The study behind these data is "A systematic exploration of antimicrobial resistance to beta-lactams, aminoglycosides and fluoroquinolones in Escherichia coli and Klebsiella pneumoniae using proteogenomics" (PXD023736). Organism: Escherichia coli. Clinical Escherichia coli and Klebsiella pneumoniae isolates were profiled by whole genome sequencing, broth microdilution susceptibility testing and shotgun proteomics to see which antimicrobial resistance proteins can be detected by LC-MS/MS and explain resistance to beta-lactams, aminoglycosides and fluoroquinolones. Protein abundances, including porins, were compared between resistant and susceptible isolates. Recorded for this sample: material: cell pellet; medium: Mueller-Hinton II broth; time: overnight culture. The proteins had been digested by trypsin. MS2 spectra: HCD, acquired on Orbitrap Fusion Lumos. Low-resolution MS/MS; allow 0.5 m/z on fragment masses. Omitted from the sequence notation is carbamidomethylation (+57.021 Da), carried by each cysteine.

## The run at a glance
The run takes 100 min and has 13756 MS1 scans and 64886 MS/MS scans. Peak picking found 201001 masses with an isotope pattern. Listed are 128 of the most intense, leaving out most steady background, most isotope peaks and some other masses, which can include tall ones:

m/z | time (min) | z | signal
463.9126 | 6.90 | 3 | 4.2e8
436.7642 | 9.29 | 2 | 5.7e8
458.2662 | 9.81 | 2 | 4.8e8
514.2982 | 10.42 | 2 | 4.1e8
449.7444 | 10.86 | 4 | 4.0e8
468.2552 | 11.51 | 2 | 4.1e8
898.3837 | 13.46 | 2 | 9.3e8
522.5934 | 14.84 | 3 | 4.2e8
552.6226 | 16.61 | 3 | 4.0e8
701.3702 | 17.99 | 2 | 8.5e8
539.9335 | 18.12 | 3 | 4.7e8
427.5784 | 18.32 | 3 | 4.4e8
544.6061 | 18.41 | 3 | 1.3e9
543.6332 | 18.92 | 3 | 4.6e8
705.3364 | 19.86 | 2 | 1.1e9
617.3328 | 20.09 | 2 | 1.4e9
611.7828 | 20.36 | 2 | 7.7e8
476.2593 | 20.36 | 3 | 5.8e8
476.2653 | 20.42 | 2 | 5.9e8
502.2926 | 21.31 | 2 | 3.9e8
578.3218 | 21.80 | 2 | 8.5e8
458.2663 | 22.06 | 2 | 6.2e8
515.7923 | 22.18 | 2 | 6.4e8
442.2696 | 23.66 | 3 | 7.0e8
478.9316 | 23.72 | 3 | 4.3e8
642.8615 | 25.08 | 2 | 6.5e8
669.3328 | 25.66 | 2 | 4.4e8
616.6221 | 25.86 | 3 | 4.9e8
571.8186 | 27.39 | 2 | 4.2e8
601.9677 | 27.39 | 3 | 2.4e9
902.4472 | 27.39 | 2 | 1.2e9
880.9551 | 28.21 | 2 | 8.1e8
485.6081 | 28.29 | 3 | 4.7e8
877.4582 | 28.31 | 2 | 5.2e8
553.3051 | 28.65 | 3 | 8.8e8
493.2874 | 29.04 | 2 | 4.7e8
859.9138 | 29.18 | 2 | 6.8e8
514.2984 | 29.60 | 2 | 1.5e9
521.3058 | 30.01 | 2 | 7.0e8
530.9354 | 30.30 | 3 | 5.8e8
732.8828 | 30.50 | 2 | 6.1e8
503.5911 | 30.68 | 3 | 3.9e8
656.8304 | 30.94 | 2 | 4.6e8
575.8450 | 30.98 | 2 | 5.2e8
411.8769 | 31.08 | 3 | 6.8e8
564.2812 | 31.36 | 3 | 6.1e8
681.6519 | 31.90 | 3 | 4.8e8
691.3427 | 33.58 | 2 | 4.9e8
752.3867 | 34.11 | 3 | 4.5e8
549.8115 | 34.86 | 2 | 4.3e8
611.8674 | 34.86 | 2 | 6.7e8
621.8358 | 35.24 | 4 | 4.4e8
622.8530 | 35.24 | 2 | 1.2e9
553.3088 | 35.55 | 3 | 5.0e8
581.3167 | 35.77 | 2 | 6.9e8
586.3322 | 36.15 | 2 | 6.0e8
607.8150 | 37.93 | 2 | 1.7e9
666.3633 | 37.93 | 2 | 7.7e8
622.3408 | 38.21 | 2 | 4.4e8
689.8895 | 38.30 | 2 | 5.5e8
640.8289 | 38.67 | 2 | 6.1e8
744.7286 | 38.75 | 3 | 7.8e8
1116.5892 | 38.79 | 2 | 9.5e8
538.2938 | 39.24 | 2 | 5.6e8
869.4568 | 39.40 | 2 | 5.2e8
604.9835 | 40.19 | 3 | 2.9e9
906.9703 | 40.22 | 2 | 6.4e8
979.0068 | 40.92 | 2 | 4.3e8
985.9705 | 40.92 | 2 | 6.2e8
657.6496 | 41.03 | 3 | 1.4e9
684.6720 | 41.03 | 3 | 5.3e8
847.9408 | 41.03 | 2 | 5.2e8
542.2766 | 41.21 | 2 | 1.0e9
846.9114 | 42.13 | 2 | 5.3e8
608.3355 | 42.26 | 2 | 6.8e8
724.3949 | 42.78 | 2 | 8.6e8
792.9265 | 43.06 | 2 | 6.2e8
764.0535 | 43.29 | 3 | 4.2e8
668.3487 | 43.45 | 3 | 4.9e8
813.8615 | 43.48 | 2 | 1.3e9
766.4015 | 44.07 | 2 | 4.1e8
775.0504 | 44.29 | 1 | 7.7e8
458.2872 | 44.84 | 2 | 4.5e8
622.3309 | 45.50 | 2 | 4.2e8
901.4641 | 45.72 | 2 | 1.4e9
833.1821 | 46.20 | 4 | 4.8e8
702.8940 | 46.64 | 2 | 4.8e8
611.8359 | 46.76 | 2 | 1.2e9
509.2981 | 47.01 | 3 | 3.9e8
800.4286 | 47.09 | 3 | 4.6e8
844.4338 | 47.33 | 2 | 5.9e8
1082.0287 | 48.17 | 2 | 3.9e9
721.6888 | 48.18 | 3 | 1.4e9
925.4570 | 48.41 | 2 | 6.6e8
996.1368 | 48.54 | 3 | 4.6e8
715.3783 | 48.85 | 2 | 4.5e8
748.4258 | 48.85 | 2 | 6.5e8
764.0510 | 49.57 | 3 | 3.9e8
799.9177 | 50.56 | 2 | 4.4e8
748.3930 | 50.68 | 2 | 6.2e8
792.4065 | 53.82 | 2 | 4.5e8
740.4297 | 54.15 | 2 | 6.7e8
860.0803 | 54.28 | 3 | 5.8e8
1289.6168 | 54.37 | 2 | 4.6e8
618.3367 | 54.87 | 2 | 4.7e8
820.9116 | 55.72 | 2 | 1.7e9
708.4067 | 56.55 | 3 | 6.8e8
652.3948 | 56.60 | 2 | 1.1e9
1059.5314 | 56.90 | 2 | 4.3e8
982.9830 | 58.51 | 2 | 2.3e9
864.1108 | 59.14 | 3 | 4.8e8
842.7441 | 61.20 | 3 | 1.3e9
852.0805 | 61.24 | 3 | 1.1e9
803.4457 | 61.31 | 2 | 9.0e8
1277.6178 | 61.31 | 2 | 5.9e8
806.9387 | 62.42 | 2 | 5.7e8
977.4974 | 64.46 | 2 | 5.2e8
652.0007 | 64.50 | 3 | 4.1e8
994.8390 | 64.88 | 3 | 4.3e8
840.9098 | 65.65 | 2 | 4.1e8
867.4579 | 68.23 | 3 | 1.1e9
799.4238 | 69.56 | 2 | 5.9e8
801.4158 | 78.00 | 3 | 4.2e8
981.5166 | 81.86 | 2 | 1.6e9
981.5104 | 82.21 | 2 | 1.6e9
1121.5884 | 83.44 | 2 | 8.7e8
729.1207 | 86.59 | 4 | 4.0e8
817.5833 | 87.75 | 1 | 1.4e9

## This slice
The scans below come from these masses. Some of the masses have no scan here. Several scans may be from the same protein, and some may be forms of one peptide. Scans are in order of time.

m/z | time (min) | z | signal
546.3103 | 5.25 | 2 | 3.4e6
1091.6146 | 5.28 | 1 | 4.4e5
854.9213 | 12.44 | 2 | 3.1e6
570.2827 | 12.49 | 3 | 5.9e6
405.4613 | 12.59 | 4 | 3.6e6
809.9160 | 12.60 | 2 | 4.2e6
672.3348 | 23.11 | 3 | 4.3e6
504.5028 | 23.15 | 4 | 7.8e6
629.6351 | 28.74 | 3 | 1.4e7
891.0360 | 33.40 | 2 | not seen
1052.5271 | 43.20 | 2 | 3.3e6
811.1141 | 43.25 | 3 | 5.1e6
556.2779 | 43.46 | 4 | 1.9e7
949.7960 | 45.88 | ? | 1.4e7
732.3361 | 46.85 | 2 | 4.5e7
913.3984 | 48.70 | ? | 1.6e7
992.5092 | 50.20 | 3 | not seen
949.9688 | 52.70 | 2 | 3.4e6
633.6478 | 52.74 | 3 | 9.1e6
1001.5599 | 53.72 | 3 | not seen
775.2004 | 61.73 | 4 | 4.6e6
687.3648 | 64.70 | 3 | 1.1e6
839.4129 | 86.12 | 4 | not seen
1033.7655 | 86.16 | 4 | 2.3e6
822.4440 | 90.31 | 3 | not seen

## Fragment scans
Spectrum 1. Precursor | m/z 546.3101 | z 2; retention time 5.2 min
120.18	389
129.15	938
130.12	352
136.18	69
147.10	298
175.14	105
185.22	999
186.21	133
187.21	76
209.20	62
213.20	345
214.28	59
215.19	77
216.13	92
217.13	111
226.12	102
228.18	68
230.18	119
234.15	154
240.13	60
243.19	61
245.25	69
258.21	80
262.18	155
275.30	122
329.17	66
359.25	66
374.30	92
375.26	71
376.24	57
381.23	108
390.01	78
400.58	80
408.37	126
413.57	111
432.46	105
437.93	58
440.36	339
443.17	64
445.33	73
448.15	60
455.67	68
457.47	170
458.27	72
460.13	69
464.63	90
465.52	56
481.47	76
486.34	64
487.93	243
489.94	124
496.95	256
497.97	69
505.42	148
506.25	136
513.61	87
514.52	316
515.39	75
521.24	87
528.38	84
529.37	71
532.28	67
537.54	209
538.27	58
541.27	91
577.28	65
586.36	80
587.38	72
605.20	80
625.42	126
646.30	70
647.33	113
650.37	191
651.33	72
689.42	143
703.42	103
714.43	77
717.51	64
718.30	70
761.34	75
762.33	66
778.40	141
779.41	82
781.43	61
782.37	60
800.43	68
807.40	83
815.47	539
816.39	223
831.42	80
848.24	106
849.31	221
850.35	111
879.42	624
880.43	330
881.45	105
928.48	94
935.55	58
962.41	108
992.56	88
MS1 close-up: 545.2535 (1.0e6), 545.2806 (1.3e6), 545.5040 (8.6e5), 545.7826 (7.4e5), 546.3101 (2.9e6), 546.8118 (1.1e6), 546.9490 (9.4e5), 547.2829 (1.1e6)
Ranked matches:
* VLTQEM[+15.9949]VKK - 0.99
Annotated peaks:
y(1)-H2O: 129.15
y(1): 147.10
a(2): 185.22
b(2): 213.20
y(2)-NH3: 258.21
y(2): 275.30
y(3): 374.30
y(7)++: 440.36
y(8)++: 496.95
y(4): 521.24
precursor-H2O++: 537.54
y(5): 650.37
y(5) 13C: 651.33
b(6): 718.30
y(6)-NH3: 761.34
y(6): 778.40
y(6) 13C: 779.41
b(7)-NH3: 800.43
y(7): 879.42
y(7) 13C: 880.43
b(8)-NH3: 928.48
y(8): 992.56

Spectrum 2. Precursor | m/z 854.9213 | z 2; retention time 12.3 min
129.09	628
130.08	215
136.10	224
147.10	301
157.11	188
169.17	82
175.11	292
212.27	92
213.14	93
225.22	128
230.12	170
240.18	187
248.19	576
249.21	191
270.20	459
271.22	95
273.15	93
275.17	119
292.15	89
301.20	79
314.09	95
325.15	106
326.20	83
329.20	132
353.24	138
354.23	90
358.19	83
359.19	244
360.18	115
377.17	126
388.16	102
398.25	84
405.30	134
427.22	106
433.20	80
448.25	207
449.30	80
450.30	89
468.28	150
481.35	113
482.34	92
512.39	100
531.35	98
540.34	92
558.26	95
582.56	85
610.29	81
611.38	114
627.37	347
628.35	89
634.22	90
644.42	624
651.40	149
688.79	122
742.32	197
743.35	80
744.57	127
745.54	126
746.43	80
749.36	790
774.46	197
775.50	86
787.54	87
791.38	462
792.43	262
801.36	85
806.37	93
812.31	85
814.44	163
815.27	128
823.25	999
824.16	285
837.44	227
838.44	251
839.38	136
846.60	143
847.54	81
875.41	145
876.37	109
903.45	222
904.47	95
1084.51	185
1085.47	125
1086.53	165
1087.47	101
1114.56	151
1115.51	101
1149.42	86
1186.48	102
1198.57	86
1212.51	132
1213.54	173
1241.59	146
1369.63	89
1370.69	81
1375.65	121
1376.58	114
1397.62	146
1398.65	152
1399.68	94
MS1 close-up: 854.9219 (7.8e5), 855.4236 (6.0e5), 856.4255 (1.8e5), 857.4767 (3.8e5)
Ranked matches:
* GVIYQGREPNM[+15.9949]AETK - 0.99
Annotated peaks:
a(2): 129.09
imm Y: 136.10
y(1): 147.10
b(2): 157.11
y(2)-H2O: 230.12
y(2): 248.19
b(3): 270.20
y(3)-H2O: 359.19
y(3): 377.17
a(4): 405.30
b(4): 433.20
y(4): 448.25
y(4) 13C: 449.30
y(8)++: 468.28
b(7): 774.46
b(7) 13C: 775.50
y(7): 806.37
b(8): 903.45
b(8) 13C: 904.47
b(10): 1114.56
b(10) 13C: 1115.51

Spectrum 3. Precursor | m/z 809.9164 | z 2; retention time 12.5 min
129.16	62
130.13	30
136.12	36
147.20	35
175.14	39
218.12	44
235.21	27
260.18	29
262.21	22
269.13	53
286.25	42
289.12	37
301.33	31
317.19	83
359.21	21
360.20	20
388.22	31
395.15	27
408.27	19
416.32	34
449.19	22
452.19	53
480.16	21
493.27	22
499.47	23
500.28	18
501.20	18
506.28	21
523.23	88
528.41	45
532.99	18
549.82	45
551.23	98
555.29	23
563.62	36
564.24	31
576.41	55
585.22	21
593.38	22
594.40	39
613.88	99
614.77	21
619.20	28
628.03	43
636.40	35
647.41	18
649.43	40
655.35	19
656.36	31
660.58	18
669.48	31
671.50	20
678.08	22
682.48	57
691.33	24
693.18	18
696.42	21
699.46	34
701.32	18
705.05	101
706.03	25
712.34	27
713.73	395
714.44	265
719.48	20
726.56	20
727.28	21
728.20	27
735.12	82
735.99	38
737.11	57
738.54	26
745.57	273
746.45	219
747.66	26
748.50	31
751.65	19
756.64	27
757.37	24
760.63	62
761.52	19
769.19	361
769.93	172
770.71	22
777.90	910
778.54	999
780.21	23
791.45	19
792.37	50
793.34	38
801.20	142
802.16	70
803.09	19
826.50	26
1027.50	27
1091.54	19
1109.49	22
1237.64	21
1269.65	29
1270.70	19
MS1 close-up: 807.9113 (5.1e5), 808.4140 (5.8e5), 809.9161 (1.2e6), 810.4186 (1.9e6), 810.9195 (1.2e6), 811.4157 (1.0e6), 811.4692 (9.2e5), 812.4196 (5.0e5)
Ranked matches:
* ERLEALREEQM[+15.9949]AK - 0.90
Annotated peaks:
y(1)-H2O: 129.16
y(1): 147.20
y(2): 218.12
b(2)-NH3: 269.13
b(2): 286.25
y(4): 493.27
b(4): 528.41
b(6): 712.34
y(12)++: 745.57
precursor-H2O++: 801.20
b(9)-NH3: 1109.49
b(10)-NH3: 1237.64

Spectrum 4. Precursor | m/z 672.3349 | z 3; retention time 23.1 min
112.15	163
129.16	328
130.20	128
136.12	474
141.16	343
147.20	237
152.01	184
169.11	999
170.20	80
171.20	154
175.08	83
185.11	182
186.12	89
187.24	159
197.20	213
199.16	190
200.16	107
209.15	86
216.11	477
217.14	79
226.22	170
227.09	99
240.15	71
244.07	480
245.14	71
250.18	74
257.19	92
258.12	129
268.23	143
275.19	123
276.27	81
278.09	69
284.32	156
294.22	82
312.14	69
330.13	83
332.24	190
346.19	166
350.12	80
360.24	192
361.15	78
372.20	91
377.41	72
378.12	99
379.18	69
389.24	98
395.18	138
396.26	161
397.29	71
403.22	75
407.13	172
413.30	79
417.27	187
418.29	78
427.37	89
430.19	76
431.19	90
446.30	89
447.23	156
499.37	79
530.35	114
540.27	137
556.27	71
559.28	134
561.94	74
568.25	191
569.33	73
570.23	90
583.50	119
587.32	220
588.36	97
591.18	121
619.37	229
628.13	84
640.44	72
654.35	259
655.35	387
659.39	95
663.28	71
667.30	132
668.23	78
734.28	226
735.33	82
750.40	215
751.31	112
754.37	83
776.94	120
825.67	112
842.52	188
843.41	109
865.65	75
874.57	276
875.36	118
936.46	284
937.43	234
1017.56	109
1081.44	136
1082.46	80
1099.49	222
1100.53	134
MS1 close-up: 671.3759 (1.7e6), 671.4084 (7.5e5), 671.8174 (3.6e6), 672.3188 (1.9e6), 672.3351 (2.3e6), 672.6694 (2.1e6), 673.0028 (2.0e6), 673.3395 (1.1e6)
Ranked matches:
* APVPVYAHVSM[+15.9949]IN[+0.9840]GDDGKK - 0.98
Annotated peaks:
y(1)-H2O: 129.16
imm Y: 136.12
a(2): 141.16
y(1): 147.20
b(2): 169.11
a(3): 240.15
b(3)-H2O: 250.18
y(2)-H2O: 257.19
b(3): 268.23
y(2): 275.19
y(3): 332.24
y(4)-NH3: 430.19
b(5)-H2O: 446.30
y(4): 447.23
y(6): 619.37
y(12)++: 659.39
y(7): 734.28
y(7) 13C: 735.33
b(16)++: 842.52
y(16)-H2O++: 865.65
y(16)++: 874.57
y(10): 1081.44
y(10) 13C: 1082.46

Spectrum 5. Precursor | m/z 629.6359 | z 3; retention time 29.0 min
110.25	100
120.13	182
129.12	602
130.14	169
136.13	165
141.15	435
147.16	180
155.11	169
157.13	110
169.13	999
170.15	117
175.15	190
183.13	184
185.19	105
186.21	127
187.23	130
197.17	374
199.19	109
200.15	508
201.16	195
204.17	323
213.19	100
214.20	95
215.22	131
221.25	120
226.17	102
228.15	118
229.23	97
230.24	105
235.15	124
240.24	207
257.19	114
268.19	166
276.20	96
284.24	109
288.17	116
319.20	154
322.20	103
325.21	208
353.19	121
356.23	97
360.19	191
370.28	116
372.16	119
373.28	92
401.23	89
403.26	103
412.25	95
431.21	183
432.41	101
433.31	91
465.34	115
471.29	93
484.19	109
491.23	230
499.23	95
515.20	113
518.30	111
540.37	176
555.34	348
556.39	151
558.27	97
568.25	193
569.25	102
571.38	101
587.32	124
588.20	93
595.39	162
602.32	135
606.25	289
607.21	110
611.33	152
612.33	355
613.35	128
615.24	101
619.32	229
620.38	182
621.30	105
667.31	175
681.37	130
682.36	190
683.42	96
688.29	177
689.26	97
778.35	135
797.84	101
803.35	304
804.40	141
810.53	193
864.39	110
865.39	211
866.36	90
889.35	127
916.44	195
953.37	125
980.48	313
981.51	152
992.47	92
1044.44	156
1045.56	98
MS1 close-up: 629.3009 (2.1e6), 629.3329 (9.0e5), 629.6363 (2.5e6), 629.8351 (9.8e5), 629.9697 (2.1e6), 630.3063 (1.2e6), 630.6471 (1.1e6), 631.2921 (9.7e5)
Against scan 4, this peptide measures about 128.10 Da lighter. Shared peaks include that scan's b(2), b(3) and y(1). Shifted by that mass: scan 4's y(3) to 204.17 (y(2) here), y(4) to 319.20 (y(3) here), y(6) to 491.23 (y(5) here), y(7) to 606.25 (y(6) here), y(10) to 953.37 (y(9) here).
Ranked matches:
* APVPVYAHVSM[+15.9949]IN[+0.9840]GDDGK - 0.98
Annotated peaks:
imm H: 110.25
y(1)-H2O: 129.12
imm Y: 136.13
a(2): 141.15
y(1): 147.16
b(2): 169.13
y(2): 204.17
a(3): 240.24
b(3): 268.19
y(3): 319.20
y(5): 491.23
y(11)++: 595.39
y(6): 606.25
y(6) 13C: 607.21
y(15)++: 810.53
y(9): 953.37

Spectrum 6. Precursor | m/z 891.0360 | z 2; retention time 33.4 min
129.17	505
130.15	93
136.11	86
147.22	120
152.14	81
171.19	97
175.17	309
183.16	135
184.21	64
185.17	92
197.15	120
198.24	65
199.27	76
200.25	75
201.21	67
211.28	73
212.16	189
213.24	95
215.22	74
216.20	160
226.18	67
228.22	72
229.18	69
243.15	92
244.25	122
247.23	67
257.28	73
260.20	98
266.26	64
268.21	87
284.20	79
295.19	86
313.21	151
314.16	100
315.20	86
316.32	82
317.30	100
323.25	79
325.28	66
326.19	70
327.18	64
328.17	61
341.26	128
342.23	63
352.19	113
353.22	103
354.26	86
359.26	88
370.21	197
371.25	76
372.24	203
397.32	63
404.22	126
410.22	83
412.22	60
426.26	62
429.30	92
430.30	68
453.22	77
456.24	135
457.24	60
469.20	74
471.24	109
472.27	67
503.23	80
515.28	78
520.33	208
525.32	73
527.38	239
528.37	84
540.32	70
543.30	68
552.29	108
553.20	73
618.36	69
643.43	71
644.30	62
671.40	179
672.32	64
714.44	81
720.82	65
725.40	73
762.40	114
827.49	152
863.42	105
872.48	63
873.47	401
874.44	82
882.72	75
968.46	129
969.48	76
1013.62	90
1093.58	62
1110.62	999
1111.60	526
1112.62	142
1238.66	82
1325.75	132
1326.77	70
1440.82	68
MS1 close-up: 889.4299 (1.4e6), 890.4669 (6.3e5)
Ranked matches:
* KVLDSKPSVLALNIQR - 0.99
Annotated peaks:
y(1): 175.17
b(2): 228.22
a(3): 313.21
b(3)-H2O: 323.25
b(3): 341.26
b(4): 456.24
a(5): 515.28
b(5)-H2O: 525.32
b(5): 543.30
b(6): 671.40
b(6) 13C: 672.32
y(6): 714.44
y(7): 827.49
y(9): 1013.62
y(10)-NH3: 1093.58
y(10): 1110.62
y(10) 13C: 1111.60
y(11): 1238.66
y(12): 1325.75
y(12) 13C: 1326.77
y(13): 1440.82

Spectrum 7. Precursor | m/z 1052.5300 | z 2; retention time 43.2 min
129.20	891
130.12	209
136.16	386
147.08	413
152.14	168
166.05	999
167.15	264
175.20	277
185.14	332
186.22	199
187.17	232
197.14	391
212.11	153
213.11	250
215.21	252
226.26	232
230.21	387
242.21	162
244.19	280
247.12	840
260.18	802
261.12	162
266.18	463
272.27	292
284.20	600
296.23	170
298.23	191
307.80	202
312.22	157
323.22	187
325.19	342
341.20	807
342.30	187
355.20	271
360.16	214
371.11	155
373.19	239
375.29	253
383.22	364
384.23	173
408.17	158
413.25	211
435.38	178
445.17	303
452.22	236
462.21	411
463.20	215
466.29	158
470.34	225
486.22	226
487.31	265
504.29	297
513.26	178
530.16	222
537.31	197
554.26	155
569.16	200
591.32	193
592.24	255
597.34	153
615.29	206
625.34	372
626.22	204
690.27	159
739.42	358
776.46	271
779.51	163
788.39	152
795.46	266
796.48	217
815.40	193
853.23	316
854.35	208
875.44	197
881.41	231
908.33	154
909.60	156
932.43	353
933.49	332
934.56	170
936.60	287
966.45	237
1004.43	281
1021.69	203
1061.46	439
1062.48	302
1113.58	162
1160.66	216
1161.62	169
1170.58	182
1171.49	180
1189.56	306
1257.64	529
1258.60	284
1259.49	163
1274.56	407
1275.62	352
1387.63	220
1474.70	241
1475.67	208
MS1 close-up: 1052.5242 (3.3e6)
Ranked matches:
* VM[+15.9949]PSVVSIN[+0.9840]VEGSTTVNTPR - 0.75
* VM[+15.9949]PSVVSINVEGSTTVNTPR via the M+1 peak - 0.10
* other - 0.15
Annotated peaks, assuming the first:
y(1): 175.20
b(2): 247.12
y(2): 272.27
y(3)-H2O: 355.20
y(3): 373.19
b(4)-H2O: 413.25
y(4): 487.31
b(5): 530.16
y(7): 788.39
y(8): 875.44
y(9): 932.43
y(10): 1061.46
y(10) 13C: 1062.48
y(11): 1160.66
y(11) 13C: 1161.62
y(12): 1275.62

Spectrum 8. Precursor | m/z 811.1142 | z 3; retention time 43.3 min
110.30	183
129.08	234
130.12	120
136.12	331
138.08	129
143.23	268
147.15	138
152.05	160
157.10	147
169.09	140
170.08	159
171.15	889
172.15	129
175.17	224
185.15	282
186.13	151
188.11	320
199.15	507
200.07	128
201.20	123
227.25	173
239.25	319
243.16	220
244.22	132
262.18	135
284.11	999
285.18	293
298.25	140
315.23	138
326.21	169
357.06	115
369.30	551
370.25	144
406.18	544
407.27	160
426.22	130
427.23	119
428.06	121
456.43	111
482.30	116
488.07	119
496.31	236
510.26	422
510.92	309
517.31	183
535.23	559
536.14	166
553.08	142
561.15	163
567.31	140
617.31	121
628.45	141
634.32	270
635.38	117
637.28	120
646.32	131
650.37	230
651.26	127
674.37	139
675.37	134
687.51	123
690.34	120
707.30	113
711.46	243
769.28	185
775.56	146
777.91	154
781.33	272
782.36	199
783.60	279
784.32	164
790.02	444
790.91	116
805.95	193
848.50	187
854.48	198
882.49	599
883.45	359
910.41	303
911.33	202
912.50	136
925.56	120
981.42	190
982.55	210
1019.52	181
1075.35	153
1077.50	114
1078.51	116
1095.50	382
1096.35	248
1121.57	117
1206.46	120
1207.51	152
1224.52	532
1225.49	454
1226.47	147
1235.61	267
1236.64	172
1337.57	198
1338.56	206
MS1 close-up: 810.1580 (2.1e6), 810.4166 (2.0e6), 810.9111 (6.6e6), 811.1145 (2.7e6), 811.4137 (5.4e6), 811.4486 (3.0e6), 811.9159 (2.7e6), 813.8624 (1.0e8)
Ranked matches:
* LIARDEALHLTGTQHM[+15.9949]LNLLR - 0.99
Annotated peaks:
y(1)-H2O: 157.10
y(1): 175.17
a(2): 199.15
b(2): 227.25
b(3): 298.25
b(9)++: 510.26
b(11)++: 617.31
y(5): 628.45
y(11)++: 650.37
b(7): 769.28
y(6) or y(13)++: 775.56
b(8): 882.49
b(8) 13C: 883.45
b(9): 1019.52

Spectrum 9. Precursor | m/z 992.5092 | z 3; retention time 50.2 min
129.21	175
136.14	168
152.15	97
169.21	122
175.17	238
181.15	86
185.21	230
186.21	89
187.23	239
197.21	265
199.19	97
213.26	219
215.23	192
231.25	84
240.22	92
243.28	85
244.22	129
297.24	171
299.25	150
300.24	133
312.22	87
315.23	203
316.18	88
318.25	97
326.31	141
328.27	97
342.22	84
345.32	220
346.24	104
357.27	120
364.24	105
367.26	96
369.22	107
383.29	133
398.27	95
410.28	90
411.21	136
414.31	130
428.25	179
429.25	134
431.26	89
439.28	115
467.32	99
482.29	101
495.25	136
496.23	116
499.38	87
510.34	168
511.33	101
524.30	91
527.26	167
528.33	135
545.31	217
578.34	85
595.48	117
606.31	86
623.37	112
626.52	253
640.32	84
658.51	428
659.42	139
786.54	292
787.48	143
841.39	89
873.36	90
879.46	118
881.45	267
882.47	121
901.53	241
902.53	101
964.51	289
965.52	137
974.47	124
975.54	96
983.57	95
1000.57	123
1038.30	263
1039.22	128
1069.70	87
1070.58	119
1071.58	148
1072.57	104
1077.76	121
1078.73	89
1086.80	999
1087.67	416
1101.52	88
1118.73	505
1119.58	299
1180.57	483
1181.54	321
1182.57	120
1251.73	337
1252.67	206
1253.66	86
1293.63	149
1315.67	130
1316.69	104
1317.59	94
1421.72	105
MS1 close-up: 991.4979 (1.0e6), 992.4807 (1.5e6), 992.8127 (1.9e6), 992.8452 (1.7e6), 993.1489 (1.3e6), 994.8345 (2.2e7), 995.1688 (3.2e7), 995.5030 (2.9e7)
Ranked matches:
* VLENALVPPM[+15.9949]GESTVKLPSDAGSNITYR via the M+1 peak - 0.75
* VLEN[+0.9840]ALVPPM[+15.9949]GESTVKLPSDAGSNITYR - 0.05
* other - 0.20
Annotated peaks, assuming the first:
imm Y: 136.14
y(1): 175.17
a(2): 185.21
b(2): 213.26
b(3): 342.22
y(3): 439.28
b(5): 527.26
b(6)-NH3: 623.37
b(6): 640.32
b(16)++: 841.39
y(8): 881.45
y(8) 13C: 882.47
y(21)++: 1118.73
y(11): 1180.57
y(11) 13C: 1181.54
y(12): 1293.63
y(13): 1421.72

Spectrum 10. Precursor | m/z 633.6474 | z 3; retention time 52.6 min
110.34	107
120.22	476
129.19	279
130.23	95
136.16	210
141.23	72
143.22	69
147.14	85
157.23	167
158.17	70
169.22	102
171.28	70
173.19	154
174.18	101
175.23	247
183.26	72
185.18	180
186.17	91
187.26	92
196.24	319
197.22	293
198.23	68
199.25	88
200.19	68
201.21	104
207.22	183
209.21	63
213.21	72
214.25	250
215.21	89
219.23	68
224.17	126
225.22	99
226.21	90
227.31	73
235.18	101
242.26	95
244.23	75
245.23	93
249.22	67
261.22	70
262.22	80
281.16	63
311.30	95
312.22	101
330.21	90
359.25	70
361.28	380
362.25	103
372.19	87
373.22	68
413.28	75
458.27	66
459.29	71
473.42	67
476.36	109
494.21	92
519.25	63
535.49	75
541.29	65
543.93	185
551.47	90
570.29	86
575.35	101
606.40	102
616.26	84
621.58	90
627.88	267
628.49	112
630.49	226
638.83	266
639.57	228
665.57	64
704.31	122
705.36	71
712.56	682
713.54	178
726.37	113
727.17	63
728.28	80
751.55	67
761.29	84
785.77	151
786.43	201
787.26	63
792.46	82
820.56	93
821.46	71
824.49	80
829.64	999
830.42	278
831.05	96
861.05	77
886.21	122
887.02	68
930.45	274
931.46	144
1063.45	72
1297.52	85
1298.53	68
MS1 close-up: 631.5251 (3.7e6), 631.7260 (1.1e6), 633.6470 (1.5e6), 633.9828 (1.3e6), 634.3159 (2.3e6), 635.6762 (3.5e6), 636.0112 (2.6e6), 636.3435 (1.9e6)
Ranked matches:
* QLSFFW[+3.9949]RPEEVDVSR - 0.90
Annotated peaks:
imm F: 120.22
y(1)-H2O: 157.23
y(1): 175.23
a(2): 214.25
b(2)-H2O: 224.17
b(2): 242.26
y(2)-H2O: 244.23
y(2)-NH3: 245.23
y(2): 262.22
b(3)-H2O: 311.30
b(3)-NH3 or b(5)++: 312.22
y(3): 361.28
y(3) 13C: 362.25
y(4) or b(4): 476.36
y(9)++: 543.93
y(5): 575.35
b(5)-NH3: 606.40
precursor-H2O+++: 627.88
y(10)++: 638.83
y(6): 704.31
y(6) 13C: 705.36
y(11)++ or b(11)++: 712.56
y(13)++: 829.64
y(14)++: 886.21
y(8): 930.45
y(8) 13C: 931.46

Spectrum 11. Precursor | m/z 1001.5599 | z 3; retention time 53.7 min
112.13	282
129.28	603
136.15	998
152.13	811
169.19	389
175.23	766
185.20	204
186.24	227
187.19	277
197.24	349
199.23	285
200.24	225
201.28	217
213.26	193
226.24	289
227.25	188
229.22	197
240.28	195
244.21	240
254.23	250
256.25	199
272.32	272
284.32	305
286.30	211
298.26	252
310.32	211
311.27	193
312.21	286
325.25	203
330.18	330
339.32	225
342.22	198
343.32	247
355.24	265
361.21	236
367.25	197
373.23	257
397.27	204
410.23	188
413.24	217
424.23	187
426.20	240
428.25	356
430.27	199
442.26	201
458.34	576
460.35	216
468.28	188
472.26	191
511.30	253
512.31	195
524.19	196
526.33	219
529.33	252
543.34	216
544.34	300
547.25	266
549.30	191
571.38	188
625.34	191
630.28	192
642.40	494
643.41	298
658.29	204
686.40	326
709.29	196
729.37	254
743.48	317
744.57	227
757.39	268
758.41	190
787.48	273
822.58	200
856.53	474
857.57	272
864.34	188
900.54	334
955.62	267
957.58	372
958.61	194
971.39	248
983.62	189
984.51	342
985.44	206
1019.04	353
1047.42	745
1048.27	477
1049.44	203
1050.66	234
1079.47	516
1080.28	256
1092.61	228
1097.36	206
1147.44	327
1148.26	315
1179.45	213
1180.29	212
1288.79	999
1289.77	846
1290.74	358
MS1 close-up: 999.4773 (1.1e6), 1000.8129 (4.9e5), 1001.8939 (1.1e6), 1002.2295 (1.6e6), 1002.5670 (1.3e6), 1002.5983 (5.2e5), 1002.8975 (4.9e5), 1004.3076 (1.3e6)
Ranked matches:
* VSSSEGVTVGPVLM[+15.9949]GVAKPVHVLTPIASVR - 0.99
Annotated peaks:
y(1): 175.23
b(2): 187.19
y(3) or b(4): 361.21
b(5)-H2O: 472.26
b(6): 547.25
y(6)-NH3: 625.34
y(6): 642.40
b(8)-H2O: 729.37
y(7): 743.48
y(16)++: 822.58
y(8): 856.53
y(8) 13C: 857.57
y(9): 955.62
y(20)++: 1050.66
y(21)++: 1079.47
y(10): 1092.61
y(23)++: 1179.45
y(12): 1288.79
y(12) 13C: 1289.77

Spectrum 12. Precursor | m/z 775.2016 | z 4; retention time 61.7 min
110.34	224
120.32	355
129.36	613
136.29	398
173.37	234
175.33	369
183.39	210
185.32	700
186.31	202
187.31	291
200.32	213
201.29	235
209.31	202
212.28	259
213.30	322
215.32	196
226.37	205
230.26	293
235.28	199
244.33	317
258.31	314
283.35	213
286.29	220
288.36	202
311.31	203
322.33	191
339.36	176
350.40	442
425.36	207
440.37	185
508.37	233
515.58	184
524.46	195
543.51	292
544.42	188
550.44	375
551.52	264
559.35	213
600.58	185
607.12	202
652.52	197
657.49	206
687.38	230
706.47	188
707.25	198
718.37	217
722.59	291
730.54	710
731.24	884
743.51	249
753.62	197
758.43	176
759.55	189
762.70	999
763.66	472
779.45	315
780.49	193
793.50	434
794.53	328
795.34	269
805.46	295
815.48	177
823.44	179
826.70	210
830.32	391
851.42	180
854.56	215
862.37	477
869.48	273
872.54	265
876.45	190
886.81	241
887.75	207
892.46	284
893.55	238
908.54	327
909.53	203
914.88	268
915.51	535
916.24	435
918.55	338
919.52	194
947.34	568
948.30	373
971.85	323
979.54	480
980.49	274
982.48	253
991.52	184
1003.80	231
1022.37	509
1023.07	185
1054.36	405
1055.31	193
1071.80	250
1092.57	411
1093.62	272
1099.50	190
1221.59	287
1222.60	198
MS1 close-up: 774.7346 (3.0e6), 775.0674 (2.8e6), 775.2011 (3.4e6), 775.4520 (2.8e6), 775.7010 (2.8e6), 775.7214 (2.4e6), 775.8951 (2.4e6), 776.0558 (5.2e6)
Ranked matches:
* VLHATQELVTLGLAKPILIGRPNVIEM[+15.9949]R - 0.99
Annotated peaks:
imm H: 110.34
y(1): 175.33
a(2): 185.32
b(2): 213.30
y(3)++: 226.37
y(2): 322.33
b(3): 350.40
y(6)-H2O: 759.55
b(7): 779.45
b(7) 13C: 780.49
y(14)++: 826.70
y(15)++: 862.37
y(16)++: 918.55
y(17)++: 947.34
b(9): 991.52
y(18)++: 1003.80
y(19)++: 1054.36
b(10): 1092.57
b(10) 13C: 1093.62

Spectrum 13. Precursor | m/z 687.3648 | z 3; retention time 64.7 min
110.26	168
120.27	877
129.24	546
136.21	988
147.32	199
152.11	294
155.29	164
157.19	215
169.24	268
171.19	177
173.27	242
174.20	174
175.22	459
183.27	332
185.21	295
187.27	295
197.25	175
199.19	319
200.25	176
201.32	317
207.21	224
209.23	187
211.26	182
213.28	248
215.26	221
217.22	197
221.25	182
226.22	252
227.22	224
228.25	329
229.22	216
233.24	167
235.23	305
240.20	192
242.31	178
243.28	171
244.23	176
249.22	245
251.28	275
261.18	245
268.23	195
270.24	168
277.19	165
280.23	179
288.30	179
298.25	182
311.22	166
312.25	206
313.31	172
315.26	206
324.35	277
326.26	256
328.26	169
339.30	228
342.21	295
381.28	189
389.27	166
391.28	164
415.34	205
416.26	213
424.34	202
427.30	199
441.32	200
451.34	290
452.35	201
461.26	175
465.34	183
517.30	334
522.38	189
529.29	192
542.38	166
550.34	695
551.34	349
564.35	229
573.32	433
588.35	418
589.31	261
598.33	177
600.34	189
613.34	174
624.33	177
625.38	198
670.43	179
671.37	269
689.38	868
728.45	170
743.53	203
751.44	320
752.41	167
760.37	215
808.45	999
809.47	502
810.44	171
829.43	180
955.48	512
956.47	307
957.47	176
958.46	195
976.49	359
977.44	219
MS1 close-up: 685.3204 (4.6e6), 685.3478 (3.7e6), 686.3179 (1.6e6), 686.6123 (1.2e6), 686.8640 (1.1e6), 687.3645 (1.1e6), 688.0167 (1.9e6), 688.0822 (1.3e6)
Ranked matches: none found

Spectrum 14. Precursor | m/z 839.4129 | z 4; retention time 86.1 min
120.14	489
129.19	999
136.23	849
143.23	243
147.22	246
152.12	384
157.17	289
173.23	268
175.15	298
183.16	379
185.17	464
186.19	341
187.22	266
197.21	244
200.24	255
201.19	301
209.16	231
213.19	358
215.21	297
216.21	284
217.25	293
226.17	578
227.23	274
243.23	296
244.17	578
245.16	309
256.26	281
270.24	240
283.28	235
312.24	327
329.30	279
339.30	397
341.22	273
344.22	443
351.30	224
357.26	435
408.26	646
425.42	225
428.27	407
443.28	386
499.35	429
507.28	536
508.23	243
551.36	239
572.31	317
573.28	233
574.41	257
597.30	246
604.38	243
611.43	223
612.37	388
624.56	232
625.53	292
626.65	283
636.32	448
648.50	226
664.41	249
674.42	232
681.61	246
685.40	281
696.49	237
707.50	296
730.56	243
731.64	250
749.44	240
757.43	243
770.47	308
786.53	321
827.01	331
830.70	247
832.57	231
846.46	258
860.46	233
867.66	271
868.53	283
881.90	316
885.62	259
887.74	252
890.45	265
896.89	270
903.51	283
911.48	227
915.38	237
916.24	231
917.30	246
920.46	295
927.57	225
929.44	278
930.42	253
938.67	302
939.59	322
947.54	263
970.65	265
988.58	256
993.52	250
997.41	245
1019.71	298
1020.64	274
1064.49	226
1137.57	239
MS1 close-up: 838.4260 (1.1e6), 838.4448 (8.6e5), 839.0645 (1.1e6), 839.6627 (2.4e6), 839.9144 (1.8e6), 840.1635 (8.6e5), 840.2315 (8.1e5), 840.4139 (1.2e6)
Ranked matches: not identified

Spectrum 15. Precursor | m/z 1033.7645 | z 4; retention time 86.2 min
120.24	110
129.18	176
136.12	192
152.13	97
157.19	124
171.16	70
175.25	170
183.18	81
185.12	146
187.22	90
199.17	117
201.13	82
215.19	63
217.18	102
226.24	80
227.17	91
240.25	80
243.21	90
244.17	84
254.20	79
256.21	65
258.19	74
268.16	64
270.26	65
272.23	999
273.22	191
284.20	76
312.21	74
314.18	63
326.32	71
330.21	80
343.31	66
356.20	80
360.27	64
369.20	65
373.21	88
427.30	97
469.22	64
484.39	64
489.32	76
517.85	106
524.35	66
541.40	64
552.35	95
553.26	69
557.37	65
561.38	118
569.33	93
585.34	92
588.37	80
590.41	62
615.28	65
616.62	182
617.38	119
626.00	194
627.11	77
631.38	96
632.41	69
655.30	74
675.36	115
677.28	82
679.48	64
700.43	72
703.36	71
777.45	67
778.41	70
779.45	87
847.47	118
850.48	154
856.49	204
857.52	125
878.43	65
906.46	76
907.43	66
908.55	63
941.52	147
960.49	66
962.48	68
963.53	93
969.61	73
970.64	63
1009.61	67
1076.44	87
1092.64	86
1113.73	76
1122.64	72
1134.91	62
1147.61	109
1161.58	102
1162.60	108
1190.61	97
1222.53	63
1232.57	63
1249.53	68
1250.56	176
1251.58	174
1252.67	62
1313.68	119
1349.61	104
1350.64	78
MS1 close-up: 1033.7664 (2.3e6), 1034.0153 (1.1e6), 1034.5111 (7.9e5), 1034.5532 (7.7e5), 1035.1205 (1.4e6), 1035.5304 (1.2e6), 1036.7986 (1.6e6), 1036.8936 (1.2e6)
Ranked matches:
* AIAELAHAEQSEVVASAYGDQDLSFGPEYIIPKPFDPR via the M+1 peak - 0.85
* other - 0.15
Annotated peaks:
imm F: 120.24
imm Y: 136.12
a(2): 157.19
y(1): 175.25
b(2): 185.12
y(2)-H2O: 254.20
b(3): 256.21
y(2): 272.23
y(3)-H2O: 369.20
b(10)++: 517.85
a(6): 541.40
b(11)++: 561.38
b(6): 569.33
b(12)++: 626.00
y(5): 631.38
b(13)++: 675.36
b(8): 777.45
y(7): 856.49
y(7) 13C: 857.52
b(9): 906.46
y(8): 969.61
b(12)-H2O: 1232.57
b(12): 1250.56
b(12) 13C: 1251.58
b(13): 1349.61
b(13) 13C: 1350.64

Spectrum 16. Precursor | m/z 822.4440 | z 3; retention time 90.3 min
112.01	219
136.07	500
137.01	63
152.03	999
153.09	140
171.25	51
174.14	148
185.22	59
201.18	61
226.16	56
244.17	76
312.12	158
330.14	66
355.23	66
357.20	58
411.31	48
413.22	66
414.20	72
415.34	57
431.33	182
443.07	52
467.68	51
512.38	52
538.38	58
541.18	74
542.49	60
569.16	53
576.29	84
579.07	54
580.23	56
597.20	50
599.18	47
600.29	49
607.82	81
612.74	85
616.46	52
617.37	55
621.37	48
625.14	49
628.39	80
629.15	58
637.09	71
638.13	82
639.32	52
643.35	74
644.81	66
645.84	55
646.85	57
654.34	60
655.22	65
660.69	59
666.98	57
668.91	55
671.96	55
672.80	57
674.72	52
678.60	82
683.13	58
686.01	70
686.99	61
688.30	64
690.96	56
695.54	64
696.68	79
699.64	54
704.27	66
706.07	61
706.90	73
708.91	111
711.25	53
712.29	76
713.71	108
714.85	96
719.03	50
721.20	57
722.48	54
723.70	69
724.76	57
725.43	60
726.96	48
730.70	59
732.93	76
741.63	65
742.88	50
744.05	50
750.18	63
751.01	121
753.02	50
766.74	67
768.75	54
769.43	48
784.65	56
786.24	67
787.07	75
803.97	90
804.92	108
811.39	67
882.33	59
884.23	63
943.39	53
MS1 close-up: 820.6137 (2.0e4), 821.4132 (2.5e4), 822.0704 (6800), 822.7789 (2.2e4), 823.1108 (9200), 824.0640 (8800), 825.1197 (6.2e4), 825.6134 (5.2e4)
Ranked matches: no reliable match

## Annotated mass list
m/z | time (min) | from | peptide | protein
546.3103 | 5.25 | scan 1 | VLTQEM[+15.9949]VKK | maeB
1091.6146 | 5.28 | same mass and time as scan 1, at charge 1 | VLTQEM[+15.9949]VKK | maeB
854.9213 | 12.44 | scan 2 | GVIYQGREPNM[+15.9949]AETK | maeB
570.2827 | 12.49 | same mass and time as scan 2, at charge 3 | GVIYQGREPNM[+15.9949]AETK | maeB
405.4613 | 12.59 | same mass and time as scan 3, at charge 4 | ERLEALREEQM[+15.9949]AK | gltX
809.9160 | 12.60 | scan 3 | ERLEALREEQM[+15.9949]AK | gltX
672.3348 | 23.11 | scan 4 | APVPVYAHVSM[+15.9949]IN[+0.9840]GDDGKK | gltX
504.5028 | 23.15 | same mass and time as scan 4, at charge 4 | APVPVYAHVSM[+15.9949]IN[+0.9840]GDDGKK | gltX
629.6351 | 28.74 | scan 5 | APVPVYAHVSM[+15.9949]IN[+0.9840]GDDGK | gltX
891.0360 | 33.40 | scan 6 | KVLDSKPSVLALNIQR | degP
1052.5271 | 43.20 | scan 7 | VM[+15.9949]PSVVSIN[+0.9840]VEGSTTVNTPR (uncertain) | degP
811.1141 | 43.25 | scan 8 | LIARDEALHLTGTQHM[+15.9949]LNLLR | nrdB
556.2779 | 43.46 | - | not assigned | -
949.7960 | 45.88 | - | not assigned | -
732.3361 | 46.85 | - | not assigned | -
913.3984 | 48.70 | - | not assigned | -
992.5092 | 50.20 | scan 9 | VLENALVPPM[+15.9949]GESTVKLPSDAGSNITYR via the M+1 peak (uncertain) | fimC, if the peptide is right
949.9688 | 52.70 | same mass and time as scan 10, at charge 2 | QLSFFW[+3.9949]RPEEVDVSR | nrdB
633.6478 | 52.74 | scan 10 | QLSFFW[+3.9949]RPEEVDVSR | nrdB
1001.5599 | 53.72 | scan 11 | VSSSEGVTVGPVLM[+15.9949]GVAKPVHVLTPIASVR | maeB
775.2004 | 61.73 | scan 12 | VLHATQELVTLGLAKPILIGRPNVIEM[+15.9949]R | maeB
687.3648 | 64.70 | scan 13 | not assigned | -
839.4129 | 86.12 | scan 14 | not assigned | -
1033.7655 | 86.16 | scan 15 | AIAELAHAEQSEVVASAYGDQDLSFGPEYIIPKPFDPR via the M+1 peak | maeB
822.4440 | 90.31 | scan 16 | not assigned | -

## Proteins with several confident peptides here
- Scans 1, 2, 11, 12 and 15: 5 peptides of NADP-dependent malic enzyme (maeB, P76558). These scans cover residues 223-237, 268-276, 350-387, 455-482 and 712-741 of its 759 residues.
- Scans 3, 4 and 5: 3 peptides of Glutamate--tRNA ligase (gltX, P04805). These scans cover residues 103-115 and 219-237 of its 471 residues.
- Scans 6 and 7: 2 peptides of Periplasmic serine endoprotease DegP (degP, P0C0V1). These scans cover residues 48-67 and 449-464 of its 474 residues.
- Scans 8 and 10: 2 peptides of Ribonucleoside-diphosphate reductase 1 subunit beta (nrdB, P69925). These scans cover residues 44-58 and 234-254 of its 376 residues.